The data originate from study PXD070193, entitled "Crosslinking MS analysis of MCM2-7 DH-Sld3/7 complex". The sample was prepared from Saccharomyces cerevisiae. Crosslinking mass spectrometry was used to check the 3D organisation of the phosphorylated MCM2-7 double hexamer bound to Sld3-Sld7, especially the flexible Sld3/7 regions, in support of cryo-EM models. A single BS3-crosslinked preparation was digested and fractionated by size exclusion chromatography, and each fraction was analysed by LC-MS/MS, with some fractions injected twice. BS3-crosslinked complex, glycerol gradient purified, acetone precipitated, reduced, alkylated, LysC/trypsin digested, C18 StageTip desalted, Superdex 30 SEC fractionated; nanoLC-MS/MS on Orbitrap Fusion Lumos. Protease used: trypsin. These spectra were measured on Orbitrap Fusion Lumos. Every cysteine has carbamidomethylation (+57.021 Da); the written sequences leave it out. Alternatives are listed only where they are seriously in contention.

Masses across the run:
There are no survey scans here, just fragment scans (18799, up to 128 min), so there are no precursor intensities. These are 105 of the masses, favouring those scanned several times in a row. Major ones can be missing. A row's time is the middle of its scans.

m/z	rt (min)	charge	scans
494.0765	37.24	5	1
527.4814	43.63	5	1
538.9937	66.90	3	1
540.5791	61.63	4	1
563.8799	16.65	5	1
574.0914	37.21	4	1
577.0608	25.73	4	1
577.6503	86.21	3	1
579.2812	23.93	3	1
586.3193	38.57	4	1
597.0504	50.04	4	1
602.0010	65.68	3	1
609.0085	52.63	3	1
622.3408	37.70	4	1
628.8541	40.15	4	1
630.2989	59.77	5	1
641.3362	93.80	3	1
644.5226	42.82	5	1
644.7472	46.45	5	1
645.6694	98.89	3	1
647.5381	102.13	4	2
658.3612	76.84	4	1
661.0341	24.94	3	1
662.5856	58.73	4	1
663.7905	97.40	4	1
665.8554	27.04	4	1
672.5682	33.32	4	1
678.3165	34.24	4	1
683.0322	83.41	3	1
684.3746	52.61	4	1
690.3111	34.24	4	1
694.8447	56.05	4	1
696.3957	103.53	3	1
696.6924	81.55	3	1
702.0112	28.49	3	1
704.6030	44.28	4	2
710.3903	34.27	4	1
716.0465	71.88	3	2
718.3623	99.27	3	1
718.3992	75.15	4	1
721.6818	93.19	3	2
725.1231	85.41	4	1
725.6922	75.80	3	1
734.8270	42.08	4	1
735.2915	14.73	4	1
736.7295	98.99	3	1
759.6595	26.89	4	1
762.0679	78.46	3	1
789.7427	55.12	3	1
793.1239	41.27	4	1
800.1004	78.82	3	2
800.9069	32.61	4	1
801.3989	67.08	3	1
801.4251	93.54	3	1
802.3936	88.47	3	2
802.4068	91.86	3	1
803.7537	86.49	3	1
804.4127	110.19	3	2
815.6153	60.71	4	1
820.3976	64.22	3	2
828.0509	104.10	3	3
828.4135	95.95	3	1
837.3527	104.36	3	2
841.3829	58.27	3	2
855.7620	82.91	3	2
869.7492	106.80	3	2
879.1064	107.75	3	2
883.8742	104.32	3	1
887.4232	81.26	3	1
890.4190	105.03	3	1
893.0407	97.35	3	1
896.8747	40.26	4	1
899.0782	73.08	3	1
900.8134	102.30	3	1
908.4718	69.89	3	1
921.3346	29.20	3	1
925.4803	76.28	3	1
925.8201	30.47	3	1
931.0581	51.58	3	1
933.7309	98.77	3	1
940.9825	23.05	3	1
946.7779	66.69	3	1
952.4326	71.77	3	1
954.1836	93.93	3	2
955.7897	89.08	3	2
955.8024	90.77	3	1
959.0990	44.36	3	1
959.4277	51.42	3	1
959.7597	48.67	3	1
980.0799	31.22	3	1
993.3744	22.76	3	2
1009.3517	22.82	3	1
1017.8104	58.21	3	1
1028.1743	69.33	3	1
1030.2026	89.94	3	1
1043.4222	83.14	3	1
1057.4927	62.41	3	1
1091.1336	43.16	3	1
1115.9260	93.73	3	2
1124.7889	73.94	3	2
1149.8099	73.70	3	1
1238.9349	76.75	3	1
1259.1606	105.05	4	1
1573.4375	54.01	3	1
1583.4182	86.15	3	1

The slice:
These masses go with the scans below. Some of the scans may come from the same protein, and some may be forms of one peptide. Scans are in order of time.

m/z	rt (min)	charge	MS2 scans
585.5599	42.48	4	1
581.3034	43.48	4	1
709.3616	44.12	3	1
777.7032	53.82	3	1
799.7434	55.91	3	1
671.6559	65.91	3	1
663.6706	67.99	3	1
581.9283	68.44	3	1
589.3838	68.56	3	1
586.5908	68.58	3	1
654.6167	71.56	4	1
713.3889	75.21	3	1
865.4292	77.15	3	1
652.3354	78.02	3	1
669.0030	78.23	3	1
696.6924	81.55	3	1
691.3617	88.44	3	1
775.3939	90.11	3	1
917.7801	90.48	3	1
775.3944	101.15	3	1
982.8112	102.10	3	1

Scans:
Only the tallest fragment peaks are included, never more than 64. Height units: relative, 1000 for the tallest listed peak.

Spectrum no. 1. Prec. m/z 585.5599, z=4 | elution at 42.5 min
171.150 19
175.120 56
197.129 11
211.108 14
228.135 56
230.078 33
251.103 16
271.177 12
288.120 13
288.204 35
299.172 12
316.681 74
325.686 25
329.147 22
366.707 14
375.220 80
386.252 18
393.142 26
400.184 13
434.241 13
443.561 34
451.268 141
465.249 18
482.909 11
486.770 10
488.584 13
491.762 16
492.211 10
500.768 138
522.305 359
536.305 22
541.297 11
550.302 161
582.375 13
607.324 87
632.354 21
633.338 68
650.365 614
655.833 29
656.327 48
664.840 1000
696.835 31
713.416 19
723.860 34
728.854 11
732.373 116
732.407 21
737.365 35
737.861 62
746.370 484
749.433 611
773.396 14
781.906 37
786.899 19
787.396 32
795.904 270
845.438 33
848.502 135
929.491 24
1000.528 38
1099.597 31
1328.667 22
Fragment matches: 175.120 -> y1; 288.204 -> y2; 451.268 -> y3; 522.305 -> y4; 650.365 -> y5; 325.686 -> y5²⁺; 749.433 -> y6; 375.220 -> y6²⁺; 848.502 -> y7; 386.252 -> b3; 582.375 -> b5; 713.416 -> b6; 929.491 -> b8; 465.249 -> b8²⁺; 1000.528 -> b9; 500.768 -> b9²⁺; 1099.597 -> b10; 550.302 -> b10²⁺; 607.324 -> b11²⁺; 1328.667 -> b12; 664.840 -> b12²⁺; 443.561 -> b12³⁺; 746.370 -> b13²⁺; 795.904 -> b14²⁺; 845.438 -> b15²⁺; 271.177 -> y2-NH3; 434.241 -> y3-NH3; 633.338 -> y5-NH3; 732.407 -> y6-NH3; 366.707 -> y6-NH3²⁺; 491.762 -> b9-H2O²⁺; 541.297 -> b10-H2O²⁺; 655.833 -> b12-H2O²⁺; 656.327 -> b12-NH3²⁺; 737.365 -> b13-H2O²⁺; 737.861 -> b13-NH3²⁺; 786.899 -> b14-H2O²⁺; 787.396 -> b14-NH3²⁺; 197.129 -> internal-PV; 228.135 -> internal-VQ; 230.078 -> internal-ND; 288.120 -> internal-SEA; 299.172 -> internal-VQA; 329.147 -> internal-VND; 393.142 -> internal-NDY; 400.184 -> internal-AVND; 492.211 -> internal-VNDY
Proposed peptide: TKRPVMSEAVNDYVVQAYIR - high, 99%
Source protein: DNA replication licensing factor MCM7 (MCM7, P38132)

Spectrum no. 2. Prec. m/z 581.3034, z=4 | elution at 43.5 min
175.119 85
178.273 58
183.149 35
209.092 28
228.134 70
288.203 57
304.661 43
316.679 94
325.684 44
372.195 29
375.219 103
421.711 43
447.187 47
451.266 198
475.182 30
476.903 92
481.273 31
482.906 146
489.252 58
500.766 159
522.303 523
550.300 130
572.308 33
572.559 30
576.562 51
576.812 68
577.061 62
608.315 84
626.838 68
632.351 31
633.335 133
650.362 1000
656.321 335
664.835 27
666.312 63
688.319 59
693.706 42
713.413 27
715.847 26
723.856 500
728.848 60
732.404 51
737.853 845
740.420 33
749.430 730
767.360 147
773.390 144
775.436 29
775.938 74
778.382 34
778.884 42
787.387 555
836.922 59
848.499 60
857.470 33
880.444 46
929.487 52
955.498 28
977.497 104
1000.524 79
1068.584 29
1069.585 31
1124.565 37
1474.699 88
Relative to scan 1, this peptide measures about 17.03 Da lighter. Shared peaks include that scan's y2, y3, y4, y5, y5²⁺, y6, y6²⁺ and y7. Shifted by that mass, divided by the ion's charge: scan 1's b12²⁺ to 656.321, b13²⁺ to 737.853, b14²⁺ to 787.387, b15²⁺ to 836.922.
Fragment matches: 175.119 -> y1; 288.203 -> y2; 451.266 -> y3; 522.303 -> y4; 650.362 -> y5; 325.684 -> y5²⁺; 749.430 -> y6; 375.219 -> y6²⁺; 848.499 -> y7; 713.413 -> b6; 929.487 -> b8; 1000.524 -> b9; 500.766 -> b9²⁺; 550.300 -> b10²⁺; 656.321 -> b12²⁺; 1474.699 -> b13; 737.853 -> b13²⁺; 787.387 -> b14²⁺; 836.922 -> b15²⁺; 633.335 -> y5-NH3; 732.404 -> y6-NH3; 728.848 -> b13-H2O²⁺; 778.382 -> b14-H2O²⁺; 228.134 -> internal-VQ; 447.187 -> internal-VMSE; 475.182 -> internal-VN[-17.0265]DY; 778.884 -> b14-H2O²⁺ iso1
Proposed peptide: TKRPVMSEAVN[-17.0265]DYVVQAYIR - medium, 75%
Source protein: DNA replication licensing factor MCM7 (MCM7, P38132), if the peptide is right

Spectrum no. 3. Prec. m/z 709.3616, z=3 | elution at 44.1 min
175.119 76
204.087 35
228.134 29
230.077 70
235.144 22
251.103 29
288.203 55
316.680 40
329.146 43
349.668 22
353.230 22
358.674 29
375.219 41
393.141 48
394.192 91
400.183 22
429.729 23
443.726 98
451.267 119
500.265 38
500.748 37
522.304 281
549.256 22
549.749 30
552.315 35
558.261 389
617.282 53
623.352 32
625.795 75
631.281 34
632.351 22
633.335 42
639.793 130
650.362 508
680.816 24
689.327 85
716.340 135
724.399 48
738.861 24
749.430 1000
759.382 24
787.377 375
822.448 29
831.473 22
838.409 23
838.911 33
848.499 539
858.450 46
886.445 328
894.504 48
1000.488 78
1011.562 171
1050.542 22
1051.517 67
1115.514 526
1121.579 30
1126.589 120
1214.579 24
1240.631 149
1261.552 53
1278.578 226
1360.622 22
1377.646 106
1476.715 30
Against scan 1, the neutral mass is about 213.15 Da lighter. The peaks in common include scan 1's y1, y2, y3, y4, y5, y6, y6²⁺ and y7. Shifted by that mass, divided by the ion's charge: scan 1's b6 to 500.265 (b4 here), b8 to 716.340 (b6 here), b8²⁺ to 358.674 (b6²⁺ here), b9 to 787.377 (b7 here), b9²⁺ to 394.192 (b7²⁺ here).
Fragment matches: 175.119 -> y1; 288.203 -> y2; 451.267 -> y3; 522.304 -> y4; 650.362 -> y5; 749.430 -> y6; 375.219 -> y6²⁺; 848.499 -> y7; 1011.562 -> y8; 1126.589 -> y9; 1240.631 -> y10; 353.230 -> b3; 500.265 -> b4; 716.340 -> b6; 358.674 -> b6²⁺; 787.377 -> b7; 394.192 -> b7²⁺; 886.445 -> b8; 443.726 -> b8²⁺; 1000.488 -> b9; 500.748 -> b9²⁺; 1115.514 -> b10; 558.261 -> b10²⁺; 1278.578 -> b11; 639.793 -> b11²⁺; 1377.646 -> b12; 689.327 -> b12²⁺; 1476.715 -> b13; 738.861 -> b13²⁺; 838.409 -> b15²⁺; 633.335 -> y5-NH3; 831.473 -> y7-NH3; 349.668 -> b6-H2O²⁺; 822.448 -> b8-CH4SO; 1051.517 -> b10-CH4SO; 549.256 -> b10-H2O²⁺; 549.749 -> b10-NH3²⁺; 1214.579 -> b11-CH4SO; 1261.552 -> b11-NH3; 631.281 -> b11-NH3²⁺; 1360.622 -> b12-NH3; 680.816 -> b12-NH3²⁺; 759.382 -> a7; 858.450 -> a8; 228.134 -> internal-VQ; 230.077 -> internal-ND; 329.146 -> internal-VND; 393.141 -> internal-NDY; 400.183 -> internal-AVND; 838.911 -> b15²⁺ iso1
Proposed peptide: RPVM[+15.9949]SEAVNDYVVQAYIR - high, 99%
Source protein: DNA replication licensing factor MCM7 (MCM7, P38132)

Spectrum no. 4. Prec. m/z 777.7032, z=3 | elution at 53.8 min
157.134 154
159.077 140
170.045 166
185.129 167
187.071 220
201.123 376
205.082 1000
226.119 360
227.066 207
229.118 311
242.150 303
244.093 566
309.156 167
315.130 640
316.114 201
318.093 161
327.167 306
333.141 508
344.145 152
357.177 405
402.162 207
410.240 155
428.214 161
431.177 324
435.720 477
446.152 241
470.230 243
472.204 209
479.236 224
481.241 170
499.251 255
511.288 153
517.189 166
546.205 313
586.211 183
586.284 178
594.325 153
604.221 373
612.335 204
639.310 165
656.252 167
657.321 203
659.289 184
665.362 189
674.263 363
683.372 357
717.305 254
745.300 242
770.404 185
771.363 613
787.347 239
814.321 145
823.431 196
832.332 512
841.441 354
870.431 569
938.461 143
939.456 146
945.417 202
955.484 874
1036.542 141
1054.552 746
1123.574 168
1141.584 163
Fragment matches: 205.082 -> y2; 333.141 -> y3; 185.129 -> b2; 410.240 -> b4; 511.288 -> b5; 612.335 -> b6; 683.372 -> b7; 770.404 -> b8; 841.441 -> b9; 955.484 -> b10; 1054.552 -> b11; 1141.584 -> b12; 187.071 -> y2-H2O; 315.130 -> y3-H2O; 316.114 -> y3-NH3; 428.214 -> y4-H2O; 594.325 -> b6-H2O; 665.362 -> b7-H2O; 823.431 -> b9-H2O; 938.461 -> b10-NH3; 1036.542 -> b11-H2O; 1123.574 -> b12-H2O; 157.134 -> a2; 159.077 -> internal-AS; 201.123 -> internal-DI-CO; 226.119 -> internal-PQ; 229.118 -> internal-DI; 242.150 -> internal-LQ; 244.093 -> internal-QD; 309.156 -> internal-PQT-H2O; 318.093 -> internal-DSD; 327.167 -> internal-PQT; 344.145 -> internal-DID; 357.177 -> internal-DLQ; 402.162 -> internal-SAQD; 431.177 -> internal-DSDI; 446.152 -> internal-QDSD; 472.204 -> internal-DLQD; 499.251 -> internal-PQTTA; 586.284 -> internal-PQTTAS
Proposed peptide: LAPQTTASANVSAQDSDIDLQDA - high, 99%
Source protein: DNA replication licensing factor MCM7 (MCM7, P38132)

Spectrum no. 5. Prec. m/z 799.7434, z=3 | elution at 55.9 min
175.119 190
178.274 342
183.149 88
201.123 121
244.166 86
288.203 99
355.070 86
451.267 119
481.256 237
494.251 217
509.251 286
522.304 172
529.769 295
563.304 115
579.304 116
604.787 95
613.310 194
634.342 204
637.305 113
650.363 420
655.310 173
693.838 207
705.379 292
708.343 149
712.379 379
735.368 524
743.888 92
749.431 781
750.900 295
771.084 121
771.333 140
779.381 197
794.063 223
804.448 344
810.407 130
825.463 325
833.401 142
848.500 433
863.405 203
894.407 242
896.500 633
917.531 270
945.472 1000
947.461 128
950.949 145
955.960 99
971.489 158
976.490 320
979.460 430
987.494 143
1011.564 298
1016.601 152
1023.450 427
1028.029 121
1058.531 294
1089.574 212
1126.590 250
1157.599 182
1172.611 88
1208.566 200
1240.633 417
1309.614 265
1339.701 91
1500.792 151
Relative to scan 1, this peptide measures about 58.00 Da heavier. Shared peaks include that scan's y1, y2, y3, y4, y5, y6 and y7. Moved by the same mass, divided by the ion's charge: that scan's b8 to 987.494, b8²⁺ to 494.251, b9 to 1058.531, b9²⁺ to 529.769, b10 to 1157.599.
Fragment matches: 175.119 -> y1; 288.203 -> y2; 451.267 -> y3; 522.304 -> y4; 650.363 -> y5; 749.431 -> y6; 848.500 -> y7; 1011.564 -> y8; 1126.590 -> y9; 1240.633 -> y10; 1339.701 -> y11; 987.494 -> b8; 494.251 -> b8²⁺; 1058.531 -> b9; 529.769 -> b9²⁺; 1157.599 -> b10; 579.304 -> b10²⁺; 693.838 -> b12²⁺; 976.490 -> y17-H2O²⁺; 244.166 -> a2
Proposed peptide: TK[+42.0106]RPVM[+15.9949]SEAVNDYVVQAYIR - low, 60%; else [+42.0106]-TKRPVM[+15.9949]SEAVNDYVVQAYIR - very low, 10%
Too few site-determining ions to place the modification firmly.
Source protein: DNA replication licensing factor MCM7 (MCM7, P38132), if the peptide is right

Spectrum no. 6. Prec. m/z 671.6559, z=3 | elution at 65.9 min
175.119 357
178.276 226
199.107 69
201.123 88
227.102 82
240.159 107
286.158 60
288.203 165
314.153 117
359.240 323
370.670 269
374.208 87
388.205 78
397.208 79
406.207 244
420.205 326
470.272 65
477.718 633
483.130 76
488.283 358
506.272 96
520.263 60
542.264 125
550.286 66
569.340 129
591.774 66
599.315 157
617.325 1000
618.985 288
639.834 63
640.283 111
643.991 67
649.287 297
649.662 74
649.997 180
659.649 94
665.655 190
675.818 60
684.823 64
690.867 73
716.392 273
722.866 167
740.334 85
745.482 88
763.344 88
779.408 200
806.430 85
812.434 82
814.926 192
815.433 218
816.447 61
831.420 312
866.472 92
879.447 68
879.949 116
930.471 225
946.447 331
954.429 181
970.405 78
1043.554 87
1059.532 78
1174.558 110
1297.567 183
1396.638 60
Fragment matches: 175.119 -> y1; 288.203 -> y2; 359.240 -> y3; 488.283 -> y4; 617.325 -> y5; 716.392 -> y6; 831.420 -> y7; 946.447 -> y8; 1059.532 -> y9; 1174.558 -> y10; 740.334 -> b6; 370.670 -> b6²⁺; 420.205 -> b7²⁺; 954.429 -> b8; 477.718 -> b8²⁺; 591.774 -> b10²⁺; 1297.567 -> b11; 649.287 -> b11²⁺; 1396.638 -> b12; 763.344 -> b13²⁺; 470.272 -> y4-H2O; 599.315 -> y5-H2O; 640.283 -> b11-H2O²⁺; 665.655 -> p-H2O³⁺
Proposed peptide: LRLADM[+15.9949]VDIDDVEEALR plus an aluminium ion in place of three protons (+23.958 Da), site not determined - fairly high, 90%
Source protein: DNA replication licensing factor MCM7 (MCM7, P38132)

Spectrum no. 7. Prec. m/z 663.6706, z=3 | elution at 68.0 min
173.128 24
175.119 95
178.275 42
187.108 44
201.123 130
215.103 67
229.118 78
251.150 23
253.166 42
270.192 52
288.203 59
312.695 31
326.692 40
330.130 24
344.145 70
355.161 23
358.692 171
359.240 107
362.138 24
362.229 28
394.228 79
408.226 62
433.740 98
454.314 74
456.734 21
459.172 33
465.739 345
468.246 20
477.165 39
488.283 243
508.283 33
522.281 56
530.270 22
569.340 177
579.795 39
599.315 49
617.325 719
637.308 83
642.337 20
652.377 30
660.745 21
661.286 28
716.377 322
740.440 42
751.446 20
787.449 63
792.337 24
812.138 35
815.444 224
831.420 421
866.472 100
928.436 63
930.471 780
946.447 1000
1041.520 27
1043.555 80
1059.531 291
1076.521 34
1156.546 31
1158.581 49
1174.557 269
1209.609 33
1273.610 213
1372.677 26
Compared with scan 6, this peptide measures about 23.96 Da lighter. Recurring here: scan 6's y2, y3, y4, y5, y7, y8, y9 and y10. Shifted by that mass, divided by the ion's charge: scan 6's b6 to 716.377, b6²⁺ to 358.692, b7²⁺ to 408.226, b8 to 930.471, b8²⁺ to 465.739.
Fragment matches: 175.119 -> y1; 288.203 -> y2; 359.240 -> y3; 488.283 -> y4; 617.325 -> y5; 831.420 -> y7; 946.447 -> y8; 1059.531 -> y9; 530.270 -> y9²⁺; 1174.557 -> y10; 270.192 -> b2; 454.314 -> b4; 569.340 -> b5; 716.377 -> b6; 358.692 -> b6²⁺; 815.444 -> b7; 408.226 -> b7²⁺; 930.471 -> b8; 465.739 -> b8²⁺; 1043.555 -> b9; 522.281 -> b9²⁺; 1158.581 -> b10; 579.795 -> b10²⁺; 1273.610 -> b11; 637.308 -> b11²⁺; 1372.677 -> b12; 599.315 -> y5-H2O; 928.436 -> y8-H2O; 1041.520 -> y9-H2O; 1156.546 -> y10-H2O; 253.166 -> b2-NH3; 652.377 -> b6-CH4SO; 751.446 -> b7-CH4SO; 866.472 -> b8-CH4SO; 456.734 -> b8-H2O²⁺; 1209.609 -> b11-CH4SO; 787.449 -> a7; 642.337 -> p-CH4SO³⁺; 187.108 -> internal-VD-CO; 201.123 -> internal-DI-CO; 215.103 -> internal-VD; 229.118 -> internal-DI; 330.130 -> internal-DDV; 344.145 -> internal-DID; 362.138 -> internal-DM[+15.9949]V; 459.172 -> internal-DIDD; 477.165 -> internal-DM[+15.9949]VD
Proposed peptide: LRLADM[+15.9949]VDIDDVEEALR - high, 99%
Source protein: DNA replication licensing factor MCM7 (MCM7, P38132)

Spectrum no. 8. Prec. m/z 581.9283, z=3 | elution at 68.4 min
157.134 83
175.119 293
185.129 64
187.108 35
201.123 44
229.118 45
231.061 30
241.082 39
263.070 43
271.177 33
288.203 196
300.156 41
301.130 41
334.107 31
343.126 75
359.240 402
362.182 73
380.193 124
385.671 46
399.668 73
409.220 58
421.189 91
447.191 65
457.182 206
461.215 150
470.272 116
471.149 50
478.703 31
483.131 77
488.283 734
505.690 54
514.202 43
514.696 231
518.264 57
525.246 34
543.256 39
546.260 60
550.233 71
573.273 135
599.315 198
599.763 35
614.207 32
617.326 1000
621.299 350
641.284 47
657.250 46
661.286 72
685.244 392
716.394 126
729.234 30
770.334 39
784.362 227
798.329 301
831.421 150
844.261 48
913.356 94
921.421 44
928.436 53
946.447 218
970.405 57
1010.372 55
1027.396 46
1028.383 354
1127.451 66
Against scan 6, the neutral mass is about 269.18 Da lighter. Recurring here: that scan's y1, y2, y3, y4, y5, y6, y7 and y8. Moved by the same mass: scan 6's b8 to 685.244 (b6 here), b11 to 1028.383 (b9 here), b12 to 1127.451 (b10 here).
Fragment matches: 175.119 -> y1; 288.203 -> y2; 359.240 -> y3; 488.283 -> y4; 617.326 -> y5; 716.394 -> y6; 831.421 -> y7; 946.447 -> y8; 599.763 -> y10²⁺; 185.129 -> b2; 300.156 -> b3; 447.191 -> b4; 546.260 -> b5; 685.244 -> b6; 798.329 -> b7; 913.356 -> b8; 1028.383 -> b9; 1127.451 -> b10; 271.177 -> y2-NH3; 470.272 -> y4-H2O; 599.315 -> y5-H2O; 928.436 -> y8-H2O; 1010.372 -> b9-H2O; 157.134 -> a2; 518.264 -> a5; 657.250 -> a6; 770.334 -> a7; 201.123 -> internal-ID-CO; 229.118 -> internal-ID; 231.061 -> internal-DD; 263.070 -> internal-DM[+15.9949]; 334.107 -> internal-ADM[+15.9949]; 483.131 -> internal-D[+23.9581]IDD
Proposed peptide: LADM[+15.9949]VDIDDVEEALR with an aluminium ion in place of three protons (+23.958 Da) (unlocalised) - fairly high, 90%
Source protein: DNA replication licensing factor MCM7 (MCM7, P38132)

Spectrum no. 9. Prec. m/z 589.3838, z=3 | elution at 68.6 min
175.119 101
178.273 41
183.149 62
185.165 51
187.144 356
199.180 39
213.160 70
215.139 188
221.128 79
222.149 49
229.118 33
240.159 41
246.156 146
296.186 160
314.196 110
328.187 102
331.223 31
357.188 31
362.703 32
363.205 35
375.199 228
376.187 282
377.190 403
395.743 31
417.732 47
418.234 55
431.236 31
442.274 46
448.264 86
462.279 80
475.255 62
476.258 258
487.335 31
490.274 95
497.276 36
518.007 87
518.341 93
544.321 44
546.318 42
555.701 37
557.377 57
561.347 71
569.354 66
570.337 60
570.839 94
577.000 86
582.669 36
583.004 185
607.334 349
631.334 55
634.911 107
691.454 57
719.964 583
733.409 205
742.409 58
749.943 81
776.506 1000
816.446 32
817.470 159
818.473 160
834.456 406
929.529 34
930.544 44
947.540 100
Fragment matches: 175.119 -> y1; 487.335 -> y4; 634.911 -> y11²⁺; 691.454 -> y12²⁺; 719.964 -> y13²⁺; 776.506 -> y14²⁺; 518.007 -> y14³⁺; 555.701 -> y15³⁺; 215.139 -> b2; 187.144 -> a2; 518.341 -> y14³⁺ iso1
Proposed peptide: TLLGIIRLSQALAKLR - fairly high, 90%
Source protein: DNA replication licensing factor MCM7 (MCM7, P38132)

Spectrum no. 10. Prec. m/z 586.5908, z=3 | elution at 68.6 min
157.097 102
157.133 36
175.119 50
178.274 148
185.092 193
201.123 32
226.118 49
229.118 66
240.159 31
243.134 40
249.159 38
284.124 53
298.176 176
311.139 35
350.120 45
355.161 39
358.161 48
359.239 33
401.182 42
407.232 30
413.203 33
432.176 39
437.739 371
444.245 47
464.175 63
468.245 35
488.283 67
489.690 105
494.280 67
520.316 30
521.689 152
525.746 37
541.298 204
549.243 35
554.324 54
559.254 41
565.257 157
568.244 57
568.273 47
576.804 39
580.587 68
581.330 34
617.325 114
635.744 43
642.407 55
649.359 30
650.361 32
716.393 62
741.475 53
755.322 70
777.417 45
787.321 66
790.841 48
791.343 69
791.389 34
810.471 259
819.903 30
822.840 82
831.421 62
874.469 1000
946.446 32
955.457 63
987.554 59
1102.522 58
Fragment matches: 175.119 -> y1; 359.239 -> y3; 488.283 -> y4; 617.325 -> y5; 716.393 -> y6; 831.421 -> y7; 946.446 -> y8; 787.321 -> y13²⁺; 822.840 -> y14²⁺; 755.322 -> y13-CH4SO²⁺; 790.841 -> y14-CH4SO²⁺; 157.133 -> a2; 565.257 -> p-CH4SO³⁺; 580.587 -> p-H2O³⁺; 791.343 -> y14-CH4SO²⁺ iso1
Proposed peptide: LADM[+15.9949]VDIDDVEEALR with a calcium ion in place of two protons (+37.947 Da) (unlocalised) - low, 40%
Source protein: DNA replication licensing factor MCM7 (MCM7, P38132), if the peptide is right

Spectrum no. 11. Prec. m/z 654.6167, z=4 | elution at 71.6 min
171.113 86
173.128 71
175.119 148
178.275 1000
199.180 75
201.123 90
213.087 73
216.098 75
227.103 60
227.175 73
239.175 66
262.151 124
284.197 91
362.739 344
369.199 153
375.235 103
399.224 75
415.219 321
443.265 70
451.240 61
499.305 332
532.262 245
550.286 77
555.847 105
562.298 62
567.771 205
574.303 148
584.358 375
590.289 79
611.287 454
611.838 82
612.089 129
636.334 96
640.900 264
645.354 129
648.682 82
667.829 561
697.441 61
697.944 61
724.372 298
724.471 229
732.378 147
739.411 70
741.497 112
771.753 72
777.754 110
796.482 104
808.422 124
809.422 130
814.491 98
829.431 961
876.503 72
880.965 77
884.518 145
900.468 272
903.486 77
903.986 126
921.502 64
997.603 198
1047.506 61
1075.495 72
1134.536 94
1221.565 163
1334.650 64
Fragment matches: -
Proposed peptide: unidentified

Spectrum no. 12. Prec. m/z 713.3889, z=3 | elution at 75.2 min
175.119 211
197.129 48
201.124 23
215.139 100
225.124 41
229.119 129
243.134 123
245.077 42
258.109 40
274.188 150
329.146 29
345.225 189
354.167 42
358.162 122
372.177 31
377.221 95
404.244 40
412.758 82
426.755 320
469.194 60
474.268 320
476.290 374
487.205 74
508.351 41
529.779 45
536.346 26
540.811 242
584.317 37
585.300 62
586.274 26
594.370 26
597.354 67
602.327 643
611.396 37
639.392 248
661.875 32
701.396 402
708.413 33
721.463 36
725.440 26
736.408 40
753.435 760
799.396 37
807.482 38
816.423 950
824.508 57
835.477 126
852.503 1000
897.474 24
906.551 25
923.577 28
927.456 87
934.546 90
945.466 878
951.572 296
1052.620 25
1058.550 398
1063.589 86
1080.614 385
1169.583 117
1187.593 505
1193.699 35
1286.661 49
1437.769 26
Fragment matches: -
Proposed peptide: no confident match

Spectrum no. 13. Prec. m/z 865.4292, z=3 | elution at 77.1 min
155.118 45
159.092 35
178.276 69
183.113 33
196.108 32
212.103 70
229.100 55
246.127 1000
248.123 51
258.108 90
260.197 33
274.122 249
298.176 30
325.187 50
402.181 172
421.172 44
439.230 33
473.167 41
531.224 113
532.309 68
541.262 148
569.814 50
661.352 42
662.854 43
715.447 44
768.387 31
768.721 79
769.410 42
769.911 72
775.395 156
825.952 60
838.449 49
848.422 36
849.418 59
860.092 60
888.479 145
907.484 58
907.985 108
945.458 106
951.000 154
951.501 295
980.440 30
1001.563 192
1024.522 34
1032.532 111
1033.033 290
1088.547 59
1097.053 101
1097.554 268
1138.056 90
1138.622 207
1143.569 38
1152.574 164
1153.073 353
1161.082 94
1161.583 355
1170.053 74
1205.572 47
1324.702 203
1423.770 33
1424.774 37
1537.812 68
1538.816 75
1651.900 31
Fragment matches: 260.197 -> y2; 532.309 -> y5; 661.352 -> y6; 775.395 -> y7; 888.479 -> y8; 1001.563 -> y9; 1138.622 -> y10; 569.814 -> y10²⁺; 1324.702 -> y11; 662.854 -> y11²⁺; 1423.770 -> y12; 1537.812 -> y13; 769.410 -> y13²⁺; 825.952 -> y14²⁺; 907.484 -> y15²⁺; 951.000 -> y16²⁺; 1032.532 -> y17²⁺; 1097.053 -> y18²⁺; 1161.082 -> y19²⁺; 274.122 -> b2; 402.181 -> b3; 531.224 -> b4; 1088.547 -> y18-NH3²⁺; 1152.574 -> y19-NH3²⁺; 246.127 -> a2; 258.108 -> internal-QE; 421.172 -> internal-QEY; 159.092 -> imm W; 769.911 -> y13²⁺ iso1; 907.985 -> y15²⁺ iso1; 951.501 -> y16²⁺ iso1; 1153.073 -> y19-NH3²⁺ iso1; 1424.774 -> y12 iso1; 1538.816 -> y13 iso1
Proposed peptide: CIQEYSYLNVWHLINEGNTLK - high, 99%
Source protein: DNA replication licensing factor MCM7 (MCM7, P38132)

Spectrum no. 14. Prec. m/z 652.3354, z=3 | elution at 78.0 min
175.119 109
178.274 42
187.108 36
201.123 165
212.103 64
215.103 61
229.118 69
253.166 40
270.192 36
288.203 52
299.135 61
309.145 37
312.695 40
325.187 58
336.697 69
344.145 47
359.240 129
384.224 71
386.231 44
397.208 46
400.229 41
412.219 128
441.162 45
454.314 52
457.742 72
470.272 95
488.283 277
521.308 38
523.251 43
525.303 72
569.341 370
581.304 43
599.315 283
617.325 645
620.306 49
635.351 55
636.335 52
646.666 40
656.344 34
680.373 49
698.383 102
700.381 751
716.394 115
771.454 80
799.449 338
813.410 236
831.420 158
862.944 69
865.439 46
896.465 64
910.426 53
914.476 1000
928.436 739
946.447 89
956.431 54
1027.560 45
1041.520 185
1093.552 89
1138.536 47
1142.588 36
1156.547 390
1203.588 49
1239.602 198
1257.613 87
Against scan 7, this peptide measures about 34.01 Da lighter. Recurring here: that scan's b2, b4, b5, y1, y2, y3, y4 and y5. Moved by the same mass, divided by the ion's charge: that scan's b11 to 1239.602, b11²⁺ to 620.306.
Fragment matches: 175.119 -> y1; 288.203 -> y2; 359.240 -> y3; 488.283 -> y4; 617.325 -> y5; 716.394 -> y6; 813.410 -> y7; 928.436 -> y8; 1041.520 -> y9; 1156.547 -> y10; 270.192 -> b2; 454.314 -> b4; 569.341 -> b5; 700.381 -> b6; 799.449 -> b7; 400.229 -> b7²⁺; 914.476 -> b8; 457.742 -> b8²⁺; 1027.560 -> b9; 1142.588 -> b10; 1239.602 -> b11; 620.306 -> b11²⁺; 470.272 -> y4-H2O; 599.315 -> y5-H2O; 698.383 -> y6-H2O; 910.426 -> y8-H2O; 1138.536 -> y10-H2O; 253.166 -> b2-NH3; 896.465 -> b8-H2O; 771.454 -> a7; 646.666 -> p-NH3³⁺; 187.108 -> internal-VD-CO; 201.123 -> internal-DI-CO; 215.103 -> internal-VD; 229.118 -> internal-DI; 344.145 -> internal-DID; 441.162 -> internal-DIDD[-18.0106]
Proposed peptide: LRLADMVDIDD[-18.0106]VEEALR - medium, 65%; else LRLADMVDID[-18.0106]DVEEALR - very low, 20%
Too few site-determining ions to place the modification firmly.
Source protein: DNA replication licensing factor MCM7 (MCM7, P38132)

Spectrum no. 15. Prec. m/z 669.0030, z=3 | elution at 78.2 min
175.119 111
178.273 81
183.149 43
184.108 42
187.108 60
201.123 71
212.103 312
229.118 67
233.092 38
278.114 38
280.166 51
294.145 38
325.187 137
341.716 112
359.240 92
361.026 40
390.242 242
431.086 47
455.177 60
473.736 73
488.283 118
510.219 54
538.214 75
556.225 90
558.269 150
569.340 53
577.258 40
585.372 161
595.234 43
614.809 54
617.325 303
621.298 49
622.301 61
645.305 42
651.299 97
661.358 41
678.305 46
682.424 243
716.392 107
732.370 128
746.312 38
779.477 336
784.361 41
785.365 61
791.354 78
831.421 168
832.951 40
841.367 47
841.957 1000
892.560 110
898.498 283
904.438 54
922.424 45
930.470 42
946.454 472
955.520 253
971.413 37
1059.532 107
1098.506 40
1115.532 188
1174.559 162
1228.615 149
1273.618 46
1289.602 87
Compared with scan 7, the neutral mass is about 16.00 Da heavier. Shared peaks include that scan's b5, y1, y3, y4, y5 and y7. Moved by the same mass, divided by the ion's charge: scan 7's b6 to 732.370, b8²⁺ to 473.736, b11 to 1289.602, b11²⁺ to 645.305.
Fragment matches: 175.119 -> y1; 359.240 -> y3; 488.283 -> y4; 617.325 -> y5; 716.392 -> y6; 831.421 -> y7; 1273.618 -> y11; 569.340 -> b5; 732.370 -> b6; 473.736 -> b8²⁺; 1289.602 -> b11; 645.305 -> b11²⁺
Proposed peptide: LRLADM[+31.9898]VDIDDVEEALR - fairly high, 90%
Source protein: DNA replication licensing factor MCM7 (MCM7, P38132)

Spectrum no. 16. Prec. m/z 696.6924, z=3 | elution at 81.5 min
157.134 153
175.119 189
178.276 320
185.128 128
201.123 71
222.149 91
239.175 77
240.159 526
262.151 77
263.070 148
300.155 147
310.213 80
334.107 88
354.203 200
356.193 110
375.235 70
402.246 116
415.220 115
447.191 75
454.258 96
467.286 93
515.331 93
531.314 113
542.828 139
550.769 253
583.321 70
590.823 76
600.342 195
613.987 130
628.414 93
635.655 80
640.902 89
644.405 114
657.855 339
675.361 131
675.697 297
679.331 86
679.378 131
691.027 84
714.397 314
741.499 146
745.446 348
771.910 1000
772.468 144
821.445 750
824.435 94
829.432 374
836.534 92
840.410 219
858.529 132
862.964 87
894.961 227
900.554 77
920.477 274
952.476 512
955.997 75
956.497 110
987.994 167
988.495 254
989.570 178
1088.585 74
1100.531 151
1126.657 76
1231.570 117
Compared with scan 8, the neutral mass is about 344.29 Da heavier. Recurring here: that scan's b2, b3, b4 and y1. Shifted by that mass, divided by the ion's charge: that scan's y10²⁺ to 771.910 (y13²⁺ here).
Fragment matches: 175.119 -> y1; 542.828 -> y9²⁺; 600.342 -> y10²⁺; 657.855 -> y11²⁺; 714.397 -> y12²⁺; 771.910 -> y13²⁺; 821.445 -> y14²⁺; 894.961 -> y15²⁺; 952.476 -> y16²⁺; 987.994 -> y17²⁺; 185.128 -> b2; 300.155 -> b3; 447.191 -> b4; 862.964 -> y15-CH4SO²⁺; 920.477 -> y16-CH4SO²⁺; 955.997 -> y17-CH4SO²⁺; 157.134 -> a2; 675.361 -> p-CH4SO³⁺; 334.107 -> internal-ADM[+15.9949]; 675.697 -> p-CH4SO³⁺ iso1; 956.497 -> y17-CH4SO²⁺ iso1; 988.495 -> y17²⁺ iso1
Proposed peptide: LADM[+15.9949]VDIDDVEEALRLVR - high, 99%
Source protein: DNA replication licensing factor MCM7 (MCM7, P38132)

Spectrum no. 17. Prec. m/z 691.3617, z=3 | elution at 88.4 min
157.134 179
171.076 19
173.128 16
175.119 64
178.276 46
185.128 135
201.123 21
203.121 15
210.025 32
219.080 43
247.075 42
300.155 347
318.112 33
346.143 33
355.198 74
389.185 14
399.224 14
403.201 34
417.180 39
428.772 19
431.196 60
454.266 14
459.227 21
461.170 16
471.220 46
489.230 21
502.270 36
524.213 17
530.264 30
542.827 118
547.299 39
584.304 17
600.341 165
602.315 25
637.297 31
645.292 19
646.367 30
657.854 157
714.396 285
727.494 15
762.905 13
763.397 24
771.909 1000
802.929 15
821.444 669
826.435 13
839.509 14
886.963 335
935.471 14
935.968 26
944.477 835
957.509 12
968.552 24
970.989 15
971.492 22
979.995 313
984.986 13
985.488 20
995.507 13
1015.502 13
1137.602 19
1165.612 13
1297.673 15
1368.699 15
Compared with scan 16, the neutral mass is about 15.99 Da lighter. Shared peaks include scan 16's b3, y1, y9²⁺, y10²⁺, y11²⁺, y12²⁺, y13²⁺ and y14²⁺. Shifted by that mass, divided by the ion's charge: scan 16's b4 to 431.196, y15²⁺ to 886.963, y16²⁺ to 944.477, y17²⁺ to 979.995.
Fragment matches: 175.119 -> y1; 727.494 -> y6; 428.772 -> y7²⁺; 542.827 -> y9²⁺; 600.341 -> y10²⁺; 657.854 -> y11²⁺; 714.396 -> y12²⁺; 771.909 -> y13²⁺; 821.444 -> y14²⁺; 886.963 -> y15²⁺; 944.477 -> y16²⁺; 979.995 -> y17²⁺; 185.128 -> b2; 300.155 -> b3; 431.196 -> b4; 530.264 -> b5; 645.292 -> b6; 839.509 -> y7-NH3; 968.552 -> y8-NH3; 1297.673 -> y11-NH3; 762.905 -> y13-H2O²⁺; 763.397 -> y13-NH3²⁺; 935.471 -> y16-H2O²⁺; 935.968 -> y16-NH3²⁺; 970.989 -> y17-H2O²⁺; 971.492 -> y17-NH3²⁺; 157.134 -> a2; 403.201 -> a4; 502.270 -> a5; 219.080 -> internal-DM-CO; 247.075 -> internal-DM; 318.112 -> internal-ADM; 346.143 -> internal-DMV; 417.180 -> internal-ADMV; 459.227 -> internal-MVDI; 461.170 -> internal-DMVD
Proposed peptide: LADMVDIDDVEEALRLVR - high, 99%
Source protein: DNA replication licensing factor MCM7 (MCM7, P38132)

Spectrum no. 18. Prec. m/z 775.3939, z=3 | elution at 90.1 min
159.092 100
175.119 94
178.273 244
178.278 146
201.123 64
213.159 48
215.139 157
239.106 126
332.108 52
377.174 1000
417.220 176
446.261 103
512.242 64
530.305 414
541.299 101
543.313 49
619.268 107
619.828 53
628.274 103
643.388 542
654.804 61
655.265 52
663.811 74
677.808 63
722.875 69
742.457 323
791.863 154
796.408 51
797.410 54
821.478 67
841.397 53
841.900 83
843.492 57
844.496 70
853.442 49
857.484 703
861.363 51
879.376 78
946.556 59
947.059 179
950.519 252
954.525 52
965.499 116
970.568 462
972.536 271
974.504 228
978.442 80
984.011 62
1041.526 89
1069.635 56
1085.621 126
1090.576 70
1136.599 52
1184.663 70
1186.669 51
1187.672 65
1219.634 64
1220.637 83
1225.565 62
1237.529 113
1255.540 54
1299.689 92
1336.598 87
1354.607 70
Fragment matches: -
Proposed peptide: unknown

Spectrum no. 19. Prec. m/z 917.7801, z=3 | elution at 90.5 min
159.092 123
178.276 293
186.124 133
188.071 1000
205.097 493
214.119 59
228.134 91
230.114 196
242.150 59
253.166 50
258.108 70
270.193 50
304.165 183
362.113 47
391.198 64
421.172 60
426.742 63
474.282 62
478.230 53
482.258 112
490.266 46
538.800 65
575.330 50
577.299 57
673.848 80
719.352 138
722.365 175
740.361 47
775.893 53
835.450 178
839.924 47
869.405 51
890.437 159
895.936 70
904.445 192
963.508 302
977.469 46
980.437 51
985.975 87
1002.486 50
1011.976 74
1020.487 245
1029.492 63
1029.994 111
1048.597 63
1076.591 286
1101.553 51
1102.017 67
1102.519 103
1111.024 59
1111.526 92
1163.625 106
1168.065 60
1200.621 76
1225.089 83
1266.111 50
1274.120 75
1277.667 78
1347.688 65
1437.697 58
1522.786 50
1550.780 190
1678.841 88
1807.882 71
Fragment matches: 205.097 -> y1; 304.165 -> y2; 270.193 -> b2; 474.282 -> b4; 575.330 -> b5; 722.365 -> b6; 835.450 -> b7; 963.508 -> b8; 482.258 -> b8²⁺; 1076.591 -> b9; 538.800 -> b9²⁺; 1163.625 -> b10; 1277.667 -> b11; 1437.697 -> b12; 719.352 -> b12²⁺; 1550.780 -> b13; 775.893 -> b13²⁺; 1678.841 -> b14; 839.924 -> b14²⁺; 1807.882 -> b15; 904.445 -> b15²⁺; 985.975 -> b16²⁺; 1029.492 -> b17²⁺; 1111.024 -> b18²⁺; 1274.120 -> b21²⁺; 253.166 -> b2-NH3; 895.936 -> b15-NH3²⁺; 977.469 -> b16-NH3²⁺; 1020.487 -> b17-H2O²⁺; 1102.017 -> b18-H2O²⁺; 1102.519 -> b18-NH3²⁺; 1048.597 -> a9; 1522.786 -> a13; 186.124 -> internal-NV-CO; 214.119 -> internal-NV; 228.134 -> internal-LN; 230.114 -> internal-QE-CO; 242.150 -> internal-LQ; 258.108 -> internal-QE; 362.113 -> internal-SNC; 391.198 -> internal-YLN; 421.172 -> internal-QEY; 478.230 -> internal-SYLN; 490.266 -> internal-YLNV; 159.092 -> imm W; 1029.994 -> b17²⁺ iso1; 1111.526 -> b18²⁺ iso1
Proposed peptide: LRGFTM[+15.9949]LQLSNCIQEYSYLNVW - high, 99%
Source protein: DNA replication licensing factor MCM7 (MCM7, P38132)

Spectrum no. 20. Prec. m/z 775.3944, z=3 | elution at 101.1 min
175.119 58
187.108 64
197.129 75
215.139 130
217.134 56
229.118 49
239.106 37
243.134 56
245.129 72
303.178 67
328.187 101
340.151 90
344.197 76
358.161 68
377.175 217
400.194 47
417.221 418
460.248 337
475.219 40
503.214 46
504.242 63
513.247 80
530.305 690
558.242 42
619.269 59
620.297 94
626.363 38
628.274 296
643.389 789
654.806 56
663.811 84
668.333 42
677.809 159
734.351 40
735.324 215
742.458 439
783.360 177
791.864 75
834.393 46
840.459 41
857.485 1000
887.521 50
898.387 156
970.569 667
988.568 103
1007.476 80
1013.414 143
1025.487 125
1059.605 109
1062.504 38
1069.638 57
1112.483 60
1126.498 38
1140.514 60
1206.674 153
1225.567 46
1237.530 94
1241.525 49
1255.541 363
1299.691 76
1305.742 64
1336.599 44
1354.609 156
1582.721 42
Fragment matches: -
Proposed peptide: not identified

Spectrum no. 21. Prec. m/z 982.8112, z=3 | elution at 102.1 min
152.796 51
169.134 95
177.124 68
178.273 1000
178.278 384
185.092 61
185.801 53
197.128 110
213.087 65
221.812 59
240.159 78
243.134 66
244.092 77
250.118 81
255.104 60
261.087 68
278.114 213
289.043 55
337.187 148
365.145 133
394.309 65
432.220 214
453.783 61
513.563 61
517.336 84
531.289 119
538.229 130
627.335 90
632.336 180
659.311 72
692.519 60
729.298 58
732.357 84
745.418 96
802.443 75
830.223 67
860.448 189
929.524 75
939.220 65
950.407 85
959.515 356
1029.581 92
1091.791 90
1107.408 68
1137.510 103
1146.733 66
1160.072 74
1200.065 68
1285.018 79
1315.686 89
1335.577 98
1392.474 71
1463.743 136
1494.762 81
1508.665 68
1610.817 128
Fragment matches: 432.220 -> y4; 531.289 -> y5; 632.336 -> y6; 745.418 -> y7; 860.448 -> y8; 959.515 -> y9; 1315.686 -> y12; 278.114 -> b2; 365.145 -> b3; 261.087 -> b2-NH3; 250.118 -> a2; 538.229 -> internal-PYYN
Proposed peptide: NYSPYYNTIDDLK[+42.0106]DQIVDLTVGNNK picked at isotope +2 - medium, 70%; else NYSPYYN[+0.9840]TIDDLK[+42.0106]DQIVDLTVGNNK picked at isotope +1 - very low, 20%
The 1 Da shift has two readings: isotope or deamidation.

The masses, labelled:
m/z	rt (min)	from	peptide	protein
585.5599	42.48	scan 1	TKRPVMSEAVNDYVVQAYIR	MCM7
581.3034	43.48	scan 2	TKRPVMSEAVN[-17.0265]DYVVQAYIR (uncertain)	MCM7, if the peptide is right
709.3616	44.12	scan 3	RPVM[+15.9949]SEAVNDYVVQAYIR	MCM7
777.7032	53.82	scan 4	LAPQTTASANVSAQDSDIDLQDA	MCM7
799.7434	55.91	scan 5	TK[+42.0106]RPVM[+15.9949]SEAVNDYVVQAYIR (uncertain)	MCM7, if the peptide is right
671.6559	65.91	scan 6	LRLADM[+15.9949]VDIDDVEEALR and an aluminium ion in place of three protons (+23.958 Da), position not fixed by the fragments	MCM7
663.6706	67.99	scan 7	LRLADM[+15.9949]VDIDDVEEALR	MCM7
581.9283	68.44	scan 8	LADM[+15.9949]VDIDDVEEALR and an aluminium ion in place of three protons (+23.958 Da), position not fixed by the fragments	MCM7
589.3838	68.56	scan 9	TLLGIIRLSQALAKLR	MCM7
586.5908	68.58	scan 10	LADM[+15.9949]VDIDDVEEALR, carrying a calcium ion in place of two protons (+37.947 Da) at an undetermined site (only a guess)	MCM7, if the peptide is right
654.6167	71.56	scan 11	no label	-
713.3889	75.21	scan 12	no label	-
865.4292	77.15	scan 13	CIQEYSYLNVWHLINEGNTLK	MCM7
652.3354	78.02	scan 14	LRLADMVDIDD[-18.0106]VEEALR (site uncertain)	MCM7
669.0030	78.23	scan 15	LRLADM[+31.9898]VDIDDVEEALR	MCM7
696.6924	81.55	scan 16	LADM[+15.9949]VDIDDVEEALRLVR	MCM7
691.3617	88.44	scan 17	LADMVDIDDVEEALRLVR	MCM7
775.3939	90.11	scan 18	no label	-
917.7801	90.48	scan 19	LRGFTM[+15.9949]LQLSNCIQEYSYLNVW	MCM7
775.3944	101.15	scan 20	no label	-
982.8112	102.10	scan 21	NYSPYYNTIDDLK[+42.0106]DQIVDLTVGNNK picked at isotope +2 (uncertain)	-

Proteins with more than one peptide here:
- Scans 1, 3, 4, 6, 7, 8, 9, 13, 14, 15, 16, 17 and 19: 9 peptides of DNA replication licensing factor MCM7 (MCM7, P38132). These scans cover residues 647-666, 688-721, 771-802 and 823-845 of its 845 residues. Scans 2, 5 and 10 may belong here too.